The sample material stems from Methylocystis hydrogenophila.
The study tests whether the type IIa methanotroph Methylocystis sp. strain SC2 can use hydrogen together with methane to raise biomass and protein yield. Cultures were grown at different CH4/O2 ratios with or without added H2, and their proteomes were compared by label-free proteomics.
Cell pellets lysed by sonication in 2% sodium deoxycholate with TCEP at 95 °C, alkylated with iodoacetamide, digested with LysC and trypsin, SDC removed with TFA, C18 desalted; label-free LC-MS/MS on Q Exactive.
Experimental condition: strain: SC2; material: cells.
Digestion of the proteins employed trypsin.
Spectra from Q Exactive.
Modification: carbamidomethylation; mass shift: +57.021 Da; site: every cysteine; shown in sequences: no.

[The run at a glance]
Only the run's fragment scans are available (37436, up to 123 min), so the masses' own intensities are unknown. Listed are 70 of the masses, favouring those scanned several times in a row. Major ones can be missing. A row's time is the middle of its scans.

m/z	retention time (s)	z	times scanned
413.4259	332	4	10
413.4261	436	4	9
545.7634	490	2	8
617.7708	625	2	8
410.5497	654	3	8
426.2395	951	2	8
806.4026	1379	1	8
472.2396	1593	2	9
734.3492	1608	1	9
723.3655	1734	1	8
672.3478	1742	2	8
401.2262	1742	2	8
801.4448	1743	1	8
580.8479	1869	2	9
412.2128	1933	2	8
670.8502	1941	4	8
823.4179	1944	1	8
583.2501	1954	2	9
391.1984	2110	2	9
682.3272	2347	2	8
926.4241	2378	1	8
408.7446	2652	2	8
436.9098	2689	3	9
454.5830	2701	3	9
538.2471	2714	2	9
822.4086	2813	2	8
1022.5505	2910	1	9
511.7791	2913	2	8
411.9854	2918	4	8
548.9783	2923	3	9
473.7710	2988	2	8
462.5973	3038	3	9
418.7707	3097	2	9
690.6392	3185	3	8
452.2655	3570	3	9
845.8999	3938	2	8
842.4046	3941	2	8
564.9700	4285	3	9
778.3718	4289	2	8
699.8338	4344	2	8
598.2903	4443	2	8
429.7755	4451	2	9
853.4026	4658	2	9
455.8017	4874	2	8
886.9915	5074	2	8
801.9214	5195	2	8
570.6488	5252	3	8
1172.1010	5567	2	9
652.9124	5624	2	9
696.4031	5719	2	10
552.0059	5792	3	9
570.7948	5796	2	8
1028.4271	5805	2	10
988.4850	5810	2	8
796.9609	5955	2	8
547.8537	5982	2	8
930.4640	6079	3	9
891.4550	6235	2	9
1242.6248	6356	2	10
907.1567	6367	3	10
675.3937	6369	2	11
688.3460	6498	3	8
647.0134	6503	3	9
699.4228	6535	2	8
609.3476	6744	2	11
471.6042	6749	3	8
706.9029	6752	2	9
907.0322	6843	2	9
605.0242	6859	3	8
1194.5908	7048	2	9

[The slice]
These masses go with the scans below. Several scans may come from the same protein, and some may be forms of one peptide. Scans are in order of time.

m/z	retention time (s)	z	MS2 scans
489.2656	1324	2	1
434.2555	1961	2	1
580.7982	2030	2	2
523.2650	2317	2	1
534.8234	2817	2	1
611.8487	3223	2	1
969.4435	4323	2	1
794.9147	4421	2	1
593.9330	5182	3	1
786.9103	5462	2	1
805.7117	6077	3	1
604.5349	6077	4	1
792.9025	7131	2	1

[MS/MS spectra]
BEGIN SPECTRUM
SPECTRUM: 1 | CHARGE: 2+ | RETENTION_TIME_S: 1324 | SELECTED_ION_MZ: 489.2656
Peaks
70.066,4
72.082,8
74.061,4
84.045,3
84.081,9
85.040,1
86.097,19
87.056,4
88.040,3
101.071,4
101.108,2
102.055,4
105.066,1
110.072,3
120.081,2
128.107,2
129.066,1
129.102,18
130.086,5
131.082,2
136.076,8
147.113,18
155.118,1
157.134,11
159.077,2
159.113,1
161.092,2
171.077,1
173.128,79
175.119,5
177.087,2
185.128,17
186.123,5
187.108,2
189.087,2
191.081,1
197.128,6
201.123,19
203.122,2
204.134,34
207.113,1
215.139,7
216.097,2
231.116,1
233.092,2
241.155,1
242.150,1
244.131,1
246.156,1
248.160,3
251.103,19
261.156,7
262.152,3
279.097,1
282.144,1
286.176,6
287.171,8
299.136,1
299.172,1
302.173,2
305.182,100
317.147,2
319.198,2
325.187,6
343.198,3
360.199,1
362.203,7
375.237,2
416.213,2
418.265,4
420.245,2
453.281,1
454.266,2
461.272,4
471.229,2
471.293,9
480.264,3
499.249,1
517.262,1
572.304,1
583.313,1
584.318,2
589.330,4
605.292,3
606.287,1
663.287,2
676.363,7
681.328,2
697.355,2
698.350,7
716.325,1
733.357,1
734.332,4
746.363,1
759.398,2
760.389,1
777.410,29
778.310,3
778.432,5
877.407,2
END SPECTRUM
Assignment: SITSQVTNK
Confidence in the match: confident, 99%
Protein: DUF883 family protein (F7D13_05465, A0ABX6EFW9, Methylocystis rosea)
Ion assignments:
ion	m/z
a2	173.13
y7	777.41
L/I immonium	86.10
b2	201.12
y1	147.11
y1-H2O	129.10
K-NH3 immonium	84.08
V immonium	72.08
y6	676.36
y3	362.20
y2	261.16
y1-NH3	130.09
y4	461.27
N immonium	87.06
Q immonium	101.07
y5	589.33
T immonium	74.06
precursor-H2O++	480.26
Q-NH3 immonium	84.05
TSQ internal	317.15
b3	302.17
TSQV internal	416.21
y7-H2O	759.40
K immonium	101.11
y5-NH3	572.30
y7-NH3	760.39
b5	517.26
b5-H2O	499.25
y2-NH3	244.13
TSQ-H2O internal	299.14

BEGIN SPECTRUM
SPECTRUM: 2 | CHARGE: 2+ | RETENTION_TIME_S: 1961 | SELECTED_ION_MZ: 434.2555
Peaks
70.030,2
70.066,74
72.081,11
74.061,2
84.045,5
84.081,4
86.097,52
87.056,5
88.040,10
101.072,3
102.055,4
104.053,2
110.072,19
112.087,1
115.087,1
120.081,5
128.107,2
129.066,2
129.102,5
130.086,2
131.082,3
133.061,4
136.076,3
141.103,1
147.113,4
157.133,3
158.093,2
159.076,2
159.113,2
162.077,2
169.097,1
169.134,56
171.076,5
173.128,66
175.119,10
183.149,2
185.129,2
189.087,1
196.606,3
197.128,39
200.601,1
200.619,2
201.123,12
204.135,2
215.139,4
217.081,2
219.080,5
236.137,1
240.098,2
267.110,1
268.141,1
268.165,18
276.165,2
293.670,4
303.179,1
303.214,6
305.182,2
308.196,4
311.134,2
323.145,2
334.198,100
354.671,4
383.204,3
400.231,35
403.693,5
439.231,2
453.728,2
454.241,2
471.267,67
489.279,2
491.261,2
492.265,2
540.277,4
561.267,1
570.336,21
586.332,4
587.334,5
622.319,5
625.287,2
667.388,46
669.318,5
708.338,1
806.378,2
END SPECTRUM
Assignment: SIPVAPGAR
Confidence in the match: confident, 99%
Protein: Multicopper oxidase family protein (EHO51_03780, A0A3G8M3P3, Methylocystis rosea)
Ion assignments:
ion	m/z
y7++	334.20
P immonium	70.07
y5	471.27
a2	173.13
PV-CO internal	169.13
L/I immonium	86.10
y7	667.39
PV internal	197.13
y4	400.23
y6	570.34
PVA internal	268.17
b2	201.12
V immonium	72.08
y1	175.12
y4-NH3	383.20
GA-CO internal	101.07
y5-NH3	454.24
y1-NH3	158.09
y4++	200.62
GA internal	129.07
y5++	236.14
AP-CO internal	141.10
AP internal	169.10
y3	303.18
R-NH3 immonium	112.09

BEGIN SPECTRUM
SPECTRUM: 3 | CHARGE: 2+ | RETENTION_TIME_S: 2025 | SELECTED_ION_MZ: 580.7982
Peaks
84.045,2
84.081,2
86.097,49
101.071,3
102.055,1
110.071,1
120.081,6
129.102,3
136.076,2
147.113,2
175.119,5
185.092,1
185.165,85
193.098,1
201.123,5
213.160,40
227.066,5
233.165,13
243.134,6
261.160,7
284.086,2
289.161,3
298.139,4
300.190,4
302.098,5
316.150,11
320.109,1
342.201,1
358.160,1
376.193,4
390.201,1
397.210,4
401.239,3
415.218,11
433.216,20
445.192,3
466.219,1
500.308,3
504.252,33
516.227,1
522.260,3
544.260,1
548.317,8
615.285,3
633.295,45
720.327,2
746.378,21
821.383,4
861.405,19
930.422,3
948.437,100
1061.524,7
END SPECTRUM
Assignment: VLSDIEAGSGGR
Confidence in the match: confident, 99%
Protein: Threonine--tRNA ligase (thrS, A0ABX6EMX5, Methylocystis rosea)
Ion assignments:
ion	m/z
y10	948.44
a2	185.17
L/I immonium	86.10
y7	633.30
b2	213.16
y6	504.25
y8	746.38
y5	433.22
y9	861.41
LSD internal	316.15
b4	415.22
y11	1061.52
IE internal	243.13
y1	175.12
LS internal	201.12
LSD-H2O internal	298.14
y4	376.19
b3	300.19
b4-H2O	397.21
y3	289.16
y7-H2O	615.29
y10-H2O	930.42
SDIE internal	445.19
y11-H2O++	522.26
E-H2O immonium	84.05
DIE internal	358.16
E immonium	102.06

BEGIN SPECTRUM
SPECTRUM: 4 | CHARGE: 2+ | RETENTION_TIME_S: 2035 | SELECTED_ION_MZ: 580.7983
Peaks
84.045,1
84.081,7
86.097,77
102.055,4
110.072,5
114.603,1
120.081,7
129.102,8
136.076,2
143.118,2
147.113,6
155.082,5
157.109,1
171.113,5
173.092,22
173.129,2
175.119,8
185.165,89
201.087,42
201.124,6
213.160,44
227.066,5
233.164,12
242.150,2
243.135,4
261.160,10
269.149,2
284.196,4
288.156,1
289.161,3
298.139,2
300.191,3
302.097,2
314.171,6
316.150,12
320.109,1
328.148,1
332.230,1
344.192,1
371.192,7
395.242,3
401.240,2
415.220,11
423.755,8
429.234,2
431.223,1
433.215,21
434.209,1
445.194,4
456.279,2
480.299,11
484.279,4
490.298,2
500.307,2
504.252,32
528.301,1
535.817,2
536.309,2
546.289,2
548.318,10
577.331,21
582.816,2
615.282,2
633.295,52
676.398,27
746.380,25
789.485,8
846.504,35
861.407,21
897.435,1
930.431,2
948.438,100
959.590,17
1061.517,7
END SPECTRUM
The same precursor as scan 3 and at about the same time. The peaks in common include scan 3's y3, y5, y6, y7, y8, y9, y10 and y11.
Assignment: VLSDIEAGSGGR
Confidence in the match: confident, 99%
Protein: Threonine--tRNA ligase (thrS, A0ABX6EMX5, Methylocystis rosea)
Ion assignments:
ion	m/z
y10	948.44
a2	185.17
L/I immonium	86.10
y7	633.30
b2	213.16
EA internal	201.09
y6	504.25
y8	746.38
EA-CO internal	173.09
y9	861.41
y5	433.22
LSD internal	316.15
b4	415.22
y1	175.12
y11	1061.52
IEAG internal	371.19
LS internal	201.12
IEA internal	314.17
IE internal	243.14
E immonium	102.06
SDIE internal	445.19
b3	300.19
y3	289.16
y10-H2O	930.43
a5	500.31
y7-H2O	615.28
LS-CO internal	173.13
LSDI internal	429.23
LSD-H2O internal	298.14
y1-H2O	157.11
b5	528.30
E-H2O immonium	84.05

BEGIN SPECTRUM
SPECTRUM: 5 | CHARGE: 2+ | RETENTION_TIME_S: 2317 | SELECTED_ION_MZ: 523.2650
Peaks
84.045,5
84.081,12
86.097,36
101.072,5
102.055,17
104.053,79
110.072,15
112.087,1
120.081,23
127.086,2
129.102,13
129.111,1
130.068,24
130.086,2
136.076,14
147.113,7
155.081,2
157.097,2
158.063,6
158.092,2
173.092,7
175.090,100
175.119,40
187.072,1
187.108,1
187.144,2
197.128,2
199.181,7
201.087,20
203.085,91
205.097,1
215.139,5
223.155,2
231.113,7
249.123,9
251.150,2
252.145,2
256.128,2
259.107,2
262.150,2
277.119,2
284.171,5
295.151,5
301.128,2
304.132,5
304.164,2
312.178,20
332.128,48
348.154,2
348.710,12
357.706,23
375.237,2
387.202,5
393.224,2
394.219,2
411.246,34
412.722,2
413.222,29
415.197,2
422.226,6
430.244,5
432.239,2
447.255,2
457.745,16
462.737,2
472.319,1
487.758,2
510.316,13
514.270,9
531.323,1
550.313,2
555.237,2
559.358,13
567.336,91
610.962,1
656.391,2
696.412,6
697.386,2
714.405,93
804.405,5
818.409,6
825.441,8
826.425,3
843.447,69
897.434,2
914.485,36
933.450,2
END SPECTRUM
Assignment: MAEFGVVHR
Confidence in the match: confident, 99%
Protein: Threonine--tRNA ligase (thrS, A0ABX6EMX5, Methylocystis rosea)
Ion assignments:
ion	m/z
a2	175.09
y6	714.41
y5	567.34
b2	203.09
M immonium	104.05
y7	843.45
b3	332.13
y1	175.12
y8	914.49
y3	411.25
y7-H2O++	413.22
F immonium	120.08
y6++	357.71
AE internal	201.09
y2	312.18
E immonium	102.06
y8++	457.75
H immonium	110.07
GV-CO internal	129.10
y4	510.32
EF-CO internal	249.12
y7-H2O	825.44
AE-CO internal	173.09
y7++	422.23
a3	304.13
y5++	284.17
y2-NH3	295.15
E-H2O immonium	84.05
y7-NH3	826.43
AEF internal	348.15
EF internal	277.12
FGV internal	304.16
y5-NH3	550.31
GV internal	157.10
EF-H2O internal	259.11
GVVH internal	393.22
y1-NH3	158.09
y3-NH3	394.22
FG internal	205.10
R-NH3 immonium	112.09

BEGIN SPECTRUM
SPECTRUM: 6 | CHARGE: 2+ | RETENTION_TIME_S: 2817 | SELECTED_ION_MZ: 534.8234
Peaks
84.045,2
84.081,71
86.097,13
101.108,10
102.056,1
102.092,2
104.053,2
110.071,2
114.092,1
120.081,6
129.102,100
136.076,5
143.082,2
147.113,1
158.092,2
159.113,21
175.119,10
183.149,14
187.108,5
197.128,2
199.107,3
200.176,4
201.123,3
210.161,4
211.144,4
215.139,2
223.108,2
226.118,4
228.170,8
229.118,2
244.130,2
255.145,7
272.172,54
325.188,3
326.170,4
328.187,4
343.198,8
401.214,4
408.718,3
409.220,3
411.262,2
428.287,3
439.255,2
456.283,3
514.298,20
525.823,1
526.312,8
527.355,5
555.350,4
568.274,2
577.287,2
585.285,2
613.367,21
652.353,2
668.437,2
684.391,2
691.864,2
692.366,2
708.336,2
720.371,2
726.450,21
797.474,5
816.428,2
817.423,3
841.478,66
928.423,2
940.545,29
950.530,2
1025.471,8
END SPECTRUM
Assignment: KVDLVIEPR
Confidence in the match: confident, 99%
Protein: Multicopper oxidase family protein (EHO51_03780, A0A3G8M3P3, Methylocystis rosea)
Ion assignments:
ion	m/z
K-NH3 immonium	84.08
y7	841.48
y2	272.17
y8	940.55
y6	726.45
y5	613.37
y4	514.30
L/I immonium	86.10
a1	101.11
y1	175.12
b3	343.20
b2	228.17
precursor-NH3++	526.31
y2-NH3	255.15
a5	527.36
b7	797.47
b2-H2O	210.16
b5	555.35
a2	200.18
VDL internal	328.19
y3	401.21
b2-NH3	211.14
b3-NH3	326.17
a4	428.29
b3-H2O	325.19
b4	456.28
DL-CO internal	201.12
b4-NH3	439.26
DL internal	229.12
E-H2O immonium	84.05
b6	668.44
y1-NH3	158.09
precursor-H2O++	525.82
E immonium	102.06

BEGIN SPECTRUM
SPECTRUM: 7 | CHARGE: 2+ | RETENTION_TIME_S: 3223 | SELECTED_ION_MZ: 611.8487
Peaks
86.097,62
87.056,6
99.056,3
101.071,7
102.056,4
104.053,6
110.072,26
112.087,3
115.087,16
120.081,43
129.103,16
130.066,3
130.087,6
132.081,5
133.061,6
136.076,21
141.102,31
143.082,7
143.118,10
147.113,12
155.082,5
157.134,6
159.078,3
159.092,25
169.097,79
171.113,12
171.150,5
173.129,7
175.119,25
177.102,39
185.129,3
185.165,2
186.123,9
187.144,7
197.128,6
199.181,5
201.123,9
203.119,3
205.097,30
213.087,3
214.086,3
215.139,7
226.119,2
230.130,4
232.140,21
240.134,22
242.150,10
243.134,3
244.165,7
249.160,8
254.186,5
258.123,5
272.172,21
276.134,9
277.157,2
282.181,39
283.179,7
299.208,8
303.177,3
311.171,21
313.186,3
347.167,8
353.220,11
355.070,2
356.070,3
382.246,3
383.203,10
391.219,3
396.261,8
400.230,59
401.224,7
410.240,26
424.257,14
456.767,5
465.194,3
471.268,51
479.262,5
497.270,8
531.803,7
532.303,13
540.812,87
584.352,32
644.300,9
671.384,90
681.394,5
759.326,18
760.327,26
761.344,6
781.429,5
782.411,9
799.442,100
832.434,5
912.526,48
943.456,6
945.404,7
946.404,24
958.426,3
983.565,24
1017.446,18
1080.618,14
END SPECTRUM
Assignment: AAPALQSLAPGAR
Confidence in the match: confident, 99%
Protein: Multicopper oxidase family protein (EHO51_03780, A0A3G8M3P3, Methylocystis rosea)
Ion assignments:
ion	m/z
y8	799.44
y7	671.38
y11++	540.81
AP internal	169.10
L/I immonium	86.10
y4	400.23
y5	471.27
y9	912.53
PAL internal	282.18
y6	584.35
AP-CO internal	141.10
PALQ internal	410.24
y1	175.12
y10	983.57
b3	240.13
b4	311.17
a2	115.09
y11	1080.62
b5	424.26
y11-NH3++	532.30
APAL internal	353.22
y4-NH3	383.20
LQ internal	242.15
y8-NH3	782.41
SL internal	201.12
a5	396.26
PALQS internal	497.27
b2	143.08
Q immonium	101.07
SL-CO internal	173.13
y11-H2O++	531.80
AL-CO internal	157.13
y9++	456.77
y8-H2O	781.43
PG internal	155.08
ALQ internal	313.19
y8-H2O++	391.22
y3	303.18
AL internal	185.13
R-NH3 immonium	112.09
APG internal	226.12

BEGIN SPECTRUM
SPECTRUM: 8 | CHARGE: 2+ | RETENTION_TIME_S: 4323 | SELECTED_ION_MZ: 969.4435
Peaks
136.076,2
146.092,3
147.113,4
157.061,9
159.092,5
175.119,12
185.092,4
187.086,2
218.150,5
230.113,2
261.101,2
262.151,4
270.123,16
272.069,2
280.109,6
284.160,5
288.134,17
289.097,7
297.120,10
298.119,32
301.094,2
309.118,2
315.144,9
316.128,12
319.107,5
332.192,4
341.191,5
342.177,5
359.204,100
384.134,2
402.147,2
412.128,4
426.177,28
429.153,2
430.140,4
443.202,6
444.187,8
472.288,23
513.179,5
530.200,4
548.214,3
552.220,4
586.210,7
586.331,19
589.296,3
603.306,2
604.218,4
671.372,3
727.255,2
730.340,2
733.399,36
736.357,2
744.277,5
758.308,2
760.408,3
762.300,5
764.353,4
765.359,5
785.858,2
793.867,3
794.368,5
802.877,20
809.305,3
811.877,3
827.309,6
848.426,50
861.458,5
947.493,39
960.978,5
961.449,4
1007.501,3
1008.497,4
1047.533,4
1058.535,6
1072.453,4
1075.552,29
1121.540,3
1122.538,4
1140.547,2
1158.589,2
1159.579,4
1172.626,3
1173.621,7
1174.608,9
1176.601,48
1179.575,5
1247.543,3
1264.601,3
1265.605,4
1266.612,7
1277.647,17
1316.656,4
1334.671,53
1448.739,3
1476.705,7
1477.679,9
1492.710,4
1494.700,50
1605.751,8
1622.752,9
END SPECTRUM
Assignment: EWQCGTTQVDFNLPSR
Confidence in the match: confident, 99%
Protein: Threonine--tRNA ligase (thrS, A0ABX6EMX5, Methylocystis rosea)
Ion assignments:
ion	m/z
y3	359.20
y12	1334.67
y7	848.43
y13	1494.70
y10	1176.60
y8	947.49
y6	733.40
b2-H2O	298.12
y9	1075.55
b3-H2O	426.18
y4	472.29
y14-H2O++	802.88
y5	586.33
y11	1277.65
a2	288.13
y1	175.12
b2	316.13
WQ internal	315.14
y14	1622.75
y13-NH3	1477.68
b3	444.19
b4-H2O	586.21
QC internal	289.10
y9-NH3	1058.54
y3-H2O	341.19
b6-H2O	744.28
W immonium	159.09
y3-NH3	342.18
CGT internal	319.11
y12-H2O	1316.66
y10-NH3	1159.58
y2	262.15
PS internal	185.09
b9-H2O	1072.45
b4	604.22
y14++	811.88
CGT-H2O internal	301.09
TQ internal	230.11
y10-H2O	1158.59
QC-CO internal	261.10

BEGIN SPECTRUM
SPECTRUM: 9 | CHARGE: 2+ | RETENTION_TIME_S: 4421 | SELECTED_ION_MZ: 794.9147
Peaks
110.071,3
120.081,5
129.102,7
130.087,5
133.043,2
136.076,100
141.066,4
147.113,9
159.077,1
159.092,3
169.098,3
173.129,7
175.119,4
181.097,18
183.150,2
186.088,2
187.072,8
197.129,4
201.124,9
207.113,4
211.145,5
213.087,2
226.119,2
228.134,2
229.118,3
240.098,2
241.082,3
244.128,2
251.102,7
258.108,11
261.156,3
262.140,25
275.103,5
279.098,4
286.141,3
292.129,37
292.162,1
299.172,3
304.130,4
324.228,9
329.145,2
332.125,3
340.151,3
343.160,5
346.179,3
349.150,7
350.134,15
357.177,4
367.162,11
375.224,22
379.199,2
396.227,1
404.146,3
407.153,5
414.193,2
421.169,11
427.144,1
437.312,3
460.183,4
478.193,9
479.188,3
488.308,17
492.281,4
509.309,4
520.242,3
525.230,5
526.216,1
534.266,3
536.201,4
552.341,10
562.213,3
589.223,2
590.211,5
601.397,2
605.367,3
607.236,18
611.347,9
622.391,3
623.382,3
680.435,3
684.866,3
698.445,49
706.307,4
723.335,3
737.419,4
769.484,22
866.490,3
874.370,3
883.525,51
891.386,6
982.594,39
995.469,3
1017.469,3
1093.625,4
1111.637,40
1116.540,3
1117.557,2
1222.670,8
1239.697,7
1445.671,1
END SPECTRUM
Assignment: ADYQEVNAPLLLDK
Confidence in the match: confident, 99%
Protein: Threonine--tRNA ligase (thrS, A0ABX6EMX5, Methylocystis rosea)
Ion assignments:
ion	m/z
Y immonium	136.08
y8	883.53
y6	698.45
y10	1111.64
y9	982.59
YQ internal	292.13
y2	262.14
y7	769.48
y3	375.22
b5	607.24
y4	488.31
b3	350.13
QE internal	258.11
YQE internal	421.17
PLLLD internal	552.34
y11-H2O++	611.35
y1	147.11
PLL internal	324.23
EV-CO internal	201.12
b4	478.19
y11-NH3	1222.67
b2	187.07
y1-H2O	129.10
DY-CO internal	251.10
y11	1239.70
b8	891.39
y1-NH3	130.09
PL internal	211.15
DYQ internal	407.15
b5-NH3	590.21
EVN internal	343.16
y10-H2O	1093.63
QEV internal	357.18
DY internal	279.10
b4-H2O	460.18
DYQE internal	536.20
b6	706.31
PLLL internal	437.31
EV internal	229.12
y6-H2O	680.44
b3-H2O	332.13
YQEV internal	520.24
AP internal	169.10
QE-H2O internal	240.10
PL-CO internal	183.15
y5	601.40
NA internal	186.09
y2-H2O	244.13
b5-H2O	589.22
a2	159.08
NAPL internal	396.23

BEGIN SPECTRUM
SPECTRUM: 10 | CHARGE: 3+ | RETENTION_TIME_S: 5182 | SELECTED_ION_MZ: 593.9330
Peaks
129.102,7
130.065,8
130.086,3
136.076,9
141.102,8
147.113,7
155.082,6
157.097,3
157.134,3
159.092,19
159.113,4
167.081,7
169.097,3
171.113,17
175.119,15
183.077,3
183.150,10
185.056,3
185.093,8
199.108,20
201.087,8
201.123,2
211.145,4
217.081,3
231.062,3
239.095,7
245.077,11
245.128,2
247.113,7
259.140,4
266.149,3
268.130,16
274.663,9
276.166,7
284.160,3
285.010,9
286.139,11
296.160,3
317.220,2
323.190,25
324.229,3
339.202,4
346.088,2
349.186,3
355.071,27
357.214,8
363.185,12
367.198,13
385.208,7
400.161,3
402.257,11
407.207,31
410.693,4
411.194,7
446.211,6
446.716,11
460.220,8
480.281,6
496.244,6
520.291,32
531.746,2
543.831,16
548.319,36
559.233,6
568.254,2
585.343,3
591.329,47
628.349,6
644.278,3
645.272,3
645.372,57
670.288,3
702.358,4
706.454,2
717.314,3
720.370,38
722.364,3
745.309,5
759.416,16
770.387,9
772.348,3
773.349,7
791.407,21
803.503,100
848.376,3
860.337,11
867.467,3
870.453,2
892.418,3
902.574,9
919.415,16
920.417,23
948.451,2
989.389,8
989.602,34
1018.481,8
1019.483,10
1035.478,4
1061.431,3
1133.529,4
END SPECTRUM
Assignment: VGSDEAWDEAEAIMTR
Confidence in the match: confident, 99%
Protein: Threonine--tRNA ligase (thrS, A0ABX6EMX5, Methylocystis rosea)
Ion assignments:
ion	m/z
y5	591.33
y6	720.37
y4	520.29
y3	407.21
y7	791.41
W immonium	159.09
y1	175.12
b8	860.34
b9	989.39
y2	276.17
AEAI internal	385.21
a2	129.10
b6	559.23
b7	745.31
y2-NH3	259.14
y9	1035.48
y6-H2O	702.36
a7	717.31
b2	157.10

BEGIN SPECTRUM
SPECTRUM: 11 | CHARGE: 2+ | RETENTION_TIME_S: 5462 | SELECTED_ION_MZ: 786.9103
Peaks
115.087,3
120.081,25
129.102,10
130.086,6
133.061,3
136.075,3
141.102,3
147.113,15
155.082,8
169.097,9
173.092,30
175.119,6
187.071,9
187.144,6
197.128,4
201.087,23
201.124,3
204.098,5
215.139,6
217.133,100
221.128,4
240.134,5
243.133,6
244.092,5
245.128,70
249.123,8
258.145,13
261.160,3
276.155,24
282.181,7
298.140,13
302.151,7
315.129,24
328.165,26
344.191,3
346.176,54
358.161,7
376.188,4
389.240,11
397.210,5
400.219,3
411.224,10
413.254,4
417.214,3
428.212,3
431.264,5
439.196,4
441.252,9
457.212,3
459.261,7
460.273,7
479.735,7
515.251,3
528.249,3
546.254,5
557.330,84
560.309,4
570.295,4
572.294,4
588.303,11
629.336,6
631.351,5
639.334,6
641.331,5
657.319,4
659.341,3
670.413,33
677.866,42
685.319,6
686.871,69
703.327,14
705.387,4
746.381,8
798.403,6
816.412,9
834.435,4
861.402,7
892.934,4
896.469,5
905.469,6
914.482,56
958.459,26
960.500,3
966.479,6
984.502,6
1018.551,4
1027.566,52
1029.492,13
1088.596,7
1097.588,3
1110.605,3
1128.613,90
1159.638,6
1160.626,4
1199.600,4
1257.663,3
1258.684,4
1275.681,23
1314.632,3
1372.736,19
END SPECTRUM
Assignment: AEPFTLEDLPAIEK
Confidence in the match: confident, 99%
Protein: Threonine--tRNA ligase (thrS, A0ABX6EMX5, Methylocystis rosea)
Ion assignments:
ion	m/z
PF-CO internal	217.13
y10	1128.61
y5	557.33
PF internal	245.13
y12++	686.87
y8	914.48
PFT internal	346.18
y9	1027.57
y12-H2O++	677.87
y6	670.41
a2	173.09
PFT-H2O internal	328.17
F immonium	120.08
y2	276.16
y11	1275.68
b2	201.09
y12	1372.74
y1	147.11
PFTLED internal	703.33
y2-H2O	258.15
b3	298.14
y3	389.24
PFTLE internal	588.30
y1-H2O	129.10
PAIE internal	411.22
PA internal	169.10
FT internal	249.12
LPA internal	282.18
LED internal	358.16
y4	460.27
PFTL internal	459.26
y1-NH3	130.09
TL-CO internal	187.14
TL internal	215.14
LE internal	243.13
y11-H2O++	629.34
b5	546.25
b6-H2O	641.33
y8-H2O	896.47
DLPA internal	397.21
TL-H2O internal	197.13
FT-CO internal	221.13
y10-H2O	1110.61
b5-H2O	528.25
b6	659.34
y11-H2O	1257.66
PA-CO internal	141.10
Probably co-isolated: ADQIFLDLEDAVAPDDKEQAR/3 at m/z 787.05, with y1 175.12, b2 187.07, b3 315.13, b4 428.21, y5 631.35, y6 746.38, y7 861.40, y8 958.46, y9 1029.49, y11 1199.60, y12 1314.63

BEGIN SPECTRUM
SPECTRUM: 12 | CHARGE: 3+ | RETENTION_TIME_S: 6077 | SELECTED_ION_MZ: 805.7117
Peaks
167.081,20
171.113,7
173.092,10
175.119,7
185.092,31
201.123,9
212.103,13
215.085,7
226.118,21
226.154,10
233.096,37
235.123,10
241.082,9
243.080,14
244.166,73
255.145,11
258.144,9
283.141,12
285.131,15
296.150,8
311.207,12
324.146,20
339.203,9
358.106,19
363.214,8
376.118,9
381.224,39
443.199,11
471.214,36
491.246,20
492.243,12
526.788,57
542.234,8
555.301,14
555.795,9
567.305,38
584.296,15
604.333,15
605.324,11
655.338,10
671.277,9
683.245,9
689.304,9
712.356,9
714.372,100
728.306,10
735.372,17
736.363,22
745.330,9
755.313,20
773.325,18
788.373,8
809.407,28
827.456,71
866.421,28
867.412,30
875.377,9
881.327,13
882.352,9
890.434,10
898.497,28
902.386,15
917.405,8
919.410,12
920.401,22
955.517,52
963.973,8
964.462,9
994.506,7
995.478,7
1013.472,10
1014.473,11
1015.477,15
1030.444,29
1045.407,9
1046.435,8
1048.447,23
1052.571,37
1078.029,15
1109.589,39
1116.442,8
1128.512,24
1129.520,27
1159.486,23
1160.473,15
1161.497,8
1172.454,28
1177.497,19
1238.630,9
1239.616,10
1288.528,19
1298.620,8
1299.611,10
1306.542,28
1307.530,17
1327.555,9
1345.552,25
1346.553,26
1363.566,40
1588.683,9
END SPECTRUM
Assignment: EMDLFHFQEEGPGAIFWHPK
Confidence in the match: confident, 99%
Protein: Threonine--tRNA ligase (thrS, A0ABX6EMX5, Methylocystis rosea)
Ion assignments:
ion	m/z
y5	714.37
y2	244.17
y6	827.46
y9++	526.79
y8	955.52
b11	1363.57
y3	381.22
y10	1109.59
y4	567.31
y9	1052.57
a2	233.10
FWH internal	471.21
b8-H2O	1030.44
y7	898.50
b10	1306.54
b11-NH3	1346.55
b11-H2O	1345.55
b8	1048.45
b9-H2O	1159.49
b7	920.40
PGA internal	226.12
b6-H2O	755.31
WH internal	324.15
b10-H2O	1288.53
b3-H2O	358.11
b9	1177.50
b6	773.33
b7-H2O	902.39
IFWH internal	584.30
y18++	1078.03
b9-NH3	1160.47
y10++	555.30
b2-H2O	243.08
GPG internal	212.10
GPGA internal	283.14
y2-H2O	226.15
y15++	890.43
b3	376.12
y11	1238.63
PGAI internal	339.20
a6	745.33
b14	1588.68
HFQE internal	542.23
y3-H2O	363.21
y16++	963.97
WH-CO internal	296.15

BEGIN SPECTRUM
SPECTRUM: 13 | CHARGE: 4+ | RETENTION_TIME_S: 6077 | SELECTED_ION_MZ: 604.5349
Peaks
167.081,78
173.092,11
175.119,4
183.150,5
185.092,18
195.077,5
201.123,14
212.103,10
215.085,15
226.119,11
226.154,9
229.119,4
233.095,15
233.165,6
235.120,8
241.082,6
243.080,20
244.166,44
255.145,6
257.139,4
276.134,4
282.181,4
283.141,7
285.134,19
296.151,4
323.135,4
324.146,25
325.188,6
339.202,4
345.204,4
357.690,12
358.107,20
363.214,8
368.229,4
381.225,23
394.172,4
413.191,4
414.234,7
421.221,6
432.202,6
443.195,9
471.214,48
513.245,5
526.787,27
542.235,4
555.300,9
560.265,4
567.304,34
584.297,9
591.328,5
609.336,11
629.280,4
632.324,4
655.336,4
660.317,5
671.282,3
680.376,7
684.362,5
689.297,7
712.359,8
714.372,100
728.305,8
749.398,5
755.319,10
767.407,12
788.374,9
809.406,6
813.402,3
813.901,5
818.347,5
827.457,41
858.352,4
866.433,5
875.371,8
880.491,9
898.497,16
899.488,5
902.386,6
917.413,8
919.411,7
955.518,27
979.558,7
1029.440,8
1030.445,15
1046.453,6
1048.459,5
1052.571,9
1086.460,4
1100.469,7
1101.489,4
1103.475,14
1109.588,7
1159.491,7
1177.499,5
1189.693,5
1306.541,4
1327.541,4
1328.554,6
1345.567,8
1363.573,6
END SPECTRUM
Same neutral mass as scan 12, at another charge and at about the same time. Shared peaks include scan 12's y5, y6, y7, y8, y9, y9++, y10 and y10++.
Assignment: EMDLFHFQEEGPGAIFWHPK
Confidence in the match: confident, 99%
Protein: Threonine--tRNA ligase (thrS, A0ABX6EMX5, Methylocystis rosea)
Ion assignments:
ion	m/z
y5	714.37
FWH internal	471.21
y2	244.17
y6	827.46
y4	567.30
y8	955.52
y9++	526.79
WH internal	324.15
y3	381.23
b3-H2O	358.11
b2-H2O	243.08
FH internal	285.13
y7	898.50
b8-H2O	1030.45
a2	233.10
DL-CO internal	201.12
y5++	357.69
PGA internal	226.12
GPG internal	212.10
b6-H2O	755.32
y10++	555.30
IFWH internal	584.30
y2-H2O	226.15
y9	1052.57
HP internal	235.12
y3-H2O	363.21
b9-H2O	1159.49
y10	1109.59
GPGA internal	283.14
y6++	414.23
b7-H2O	902.39
b11	1363.57
FHF internal	432.20
b9	1177.50
DLFH internal	513.25
b8	1048.46
FH-CO internal	257.14
b10	1306.54
HFQ internal	413.19
FHFQ internal	560.27
WH-CO internal	296.15
DL internal	229.12
HFQE internal	542.24
PGAI internal	339.20
FQ internal	276.13

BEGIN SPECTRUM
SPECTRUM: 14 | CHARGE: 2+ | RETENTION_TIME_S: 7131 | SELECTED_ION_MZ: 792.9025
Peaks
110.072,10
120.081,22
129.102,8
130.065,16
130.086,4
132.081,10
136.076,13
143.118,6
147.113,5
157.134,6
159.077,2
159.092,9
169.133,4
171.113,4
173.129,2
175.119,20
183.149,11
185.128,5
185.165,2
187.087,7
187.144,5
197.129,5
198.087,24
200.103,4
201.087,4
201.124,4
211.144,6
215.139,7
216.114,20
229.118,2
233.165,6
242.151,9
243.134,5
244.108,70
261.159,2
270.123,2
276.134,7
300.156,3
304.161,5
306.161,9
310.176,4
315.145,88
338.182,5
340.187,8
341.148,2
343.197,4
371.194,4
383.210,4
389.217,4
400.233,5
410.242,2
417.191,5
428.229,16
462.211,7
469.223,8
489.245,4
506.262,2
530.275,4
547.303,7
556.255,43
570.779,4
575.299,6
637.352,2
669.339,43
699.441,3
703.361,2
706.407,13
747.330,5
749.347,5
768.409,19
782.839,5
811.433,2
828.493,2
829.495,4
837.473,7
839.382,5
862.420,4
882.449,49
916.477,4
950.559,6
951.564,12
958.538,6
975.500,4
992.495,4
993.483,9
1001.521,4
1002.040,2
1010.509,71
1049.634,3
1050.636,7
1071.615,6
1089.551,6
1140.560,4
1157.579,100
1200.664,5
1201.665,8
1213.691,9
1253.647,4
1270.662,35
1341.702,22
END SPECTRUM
Assignment: GWALFQNVISYMR
Confidence in the match: confident, 99%
Protein: Threonine--tRNA ligase (thrS, A0ABX6EMX5, Methylocystis rosea)
Ion assignments:
ion	m/z
y9	1157.58
b3	315.15
y8	1010.51
b2	244.11
y7	882.45
y5	669.34
y4	556.26
y10	1270.66
F immonium	120.08
y11	1341.70
y1	175.12
a2	216.11
y6	768.41
b4	428.23
Y immonium	136.08
y8-NH3	993.48
y2	306.16
W immonium	159.09
y3	469.22
a5	547.30
FQ internal	276.13
b5	575.30
LF-CO internal	233.17
AL-CO internal	157.13
a4	400.23
AL internal	185.13
FQNV internal	489.25
y9-NH3	1140.56
IS internal	201.12
y9-NH3++	570.78
LFQ internal	389.22
y8-H2O	992.50
IS-CO internal	173.13
LF internal	261.16
b6	703.36

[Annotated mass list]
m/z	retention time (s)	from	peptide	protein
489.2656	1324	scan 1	SITSQVTNK	DUF883 family protein (A0ABX6EFW9)
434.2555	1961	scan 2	SIPVAPGAR	Multicopper oxidase family protein (A0A3G8M3P3)
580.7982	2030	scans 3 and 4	VLSDIEAGSGGR	thrS
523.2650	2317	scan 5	MAEFGVVHR	thrS
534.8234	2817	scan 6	KVDLVIEPR	Multicopper oxidase family protein (A0A3G8M3P3)
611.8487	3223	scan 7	AAPALQSLAPGAR	Multicopper oxidase family protein (A0A3G8M3P3)
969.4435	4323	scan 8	EWQCGTTQVDFNLPSR	thrS
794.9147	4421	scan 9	ADYQEVNAPLLLDK	thrS
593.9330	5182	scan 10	VGSDEAWDEAEAIMTR	thrS
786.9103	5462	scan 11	AEPFTLEDLPAIEK	thrS
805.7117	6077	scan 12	EMDLFHFQEEGPGAIFWHPK	thrS
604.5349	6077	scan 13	EMDLFHFQEEGPGAIFWHPK	thrS
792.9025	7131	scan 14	GWALFQNVISYMR	thrS

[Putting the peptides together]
- Scans 2, 6 and 7: 3 peptides of Multicopper oxidase family protein (EHO51_03780, A0A3G8M3P3, Methylocystis rosea). These scans cover residues 204-216, 258-266 and 331-339 of its 451 residues.
- Scans 3, 4, 5, 8, 9, 10, 11, 12, 13 and 14: 8 peptides of Threonine--tRNA ligase (thrS, A0ABX6EMX5, Methylocystis rosea). These scans cover residues 109-122, 250-282, 287-300, 360-368, 433-460 and 488-503 of its 650 residues.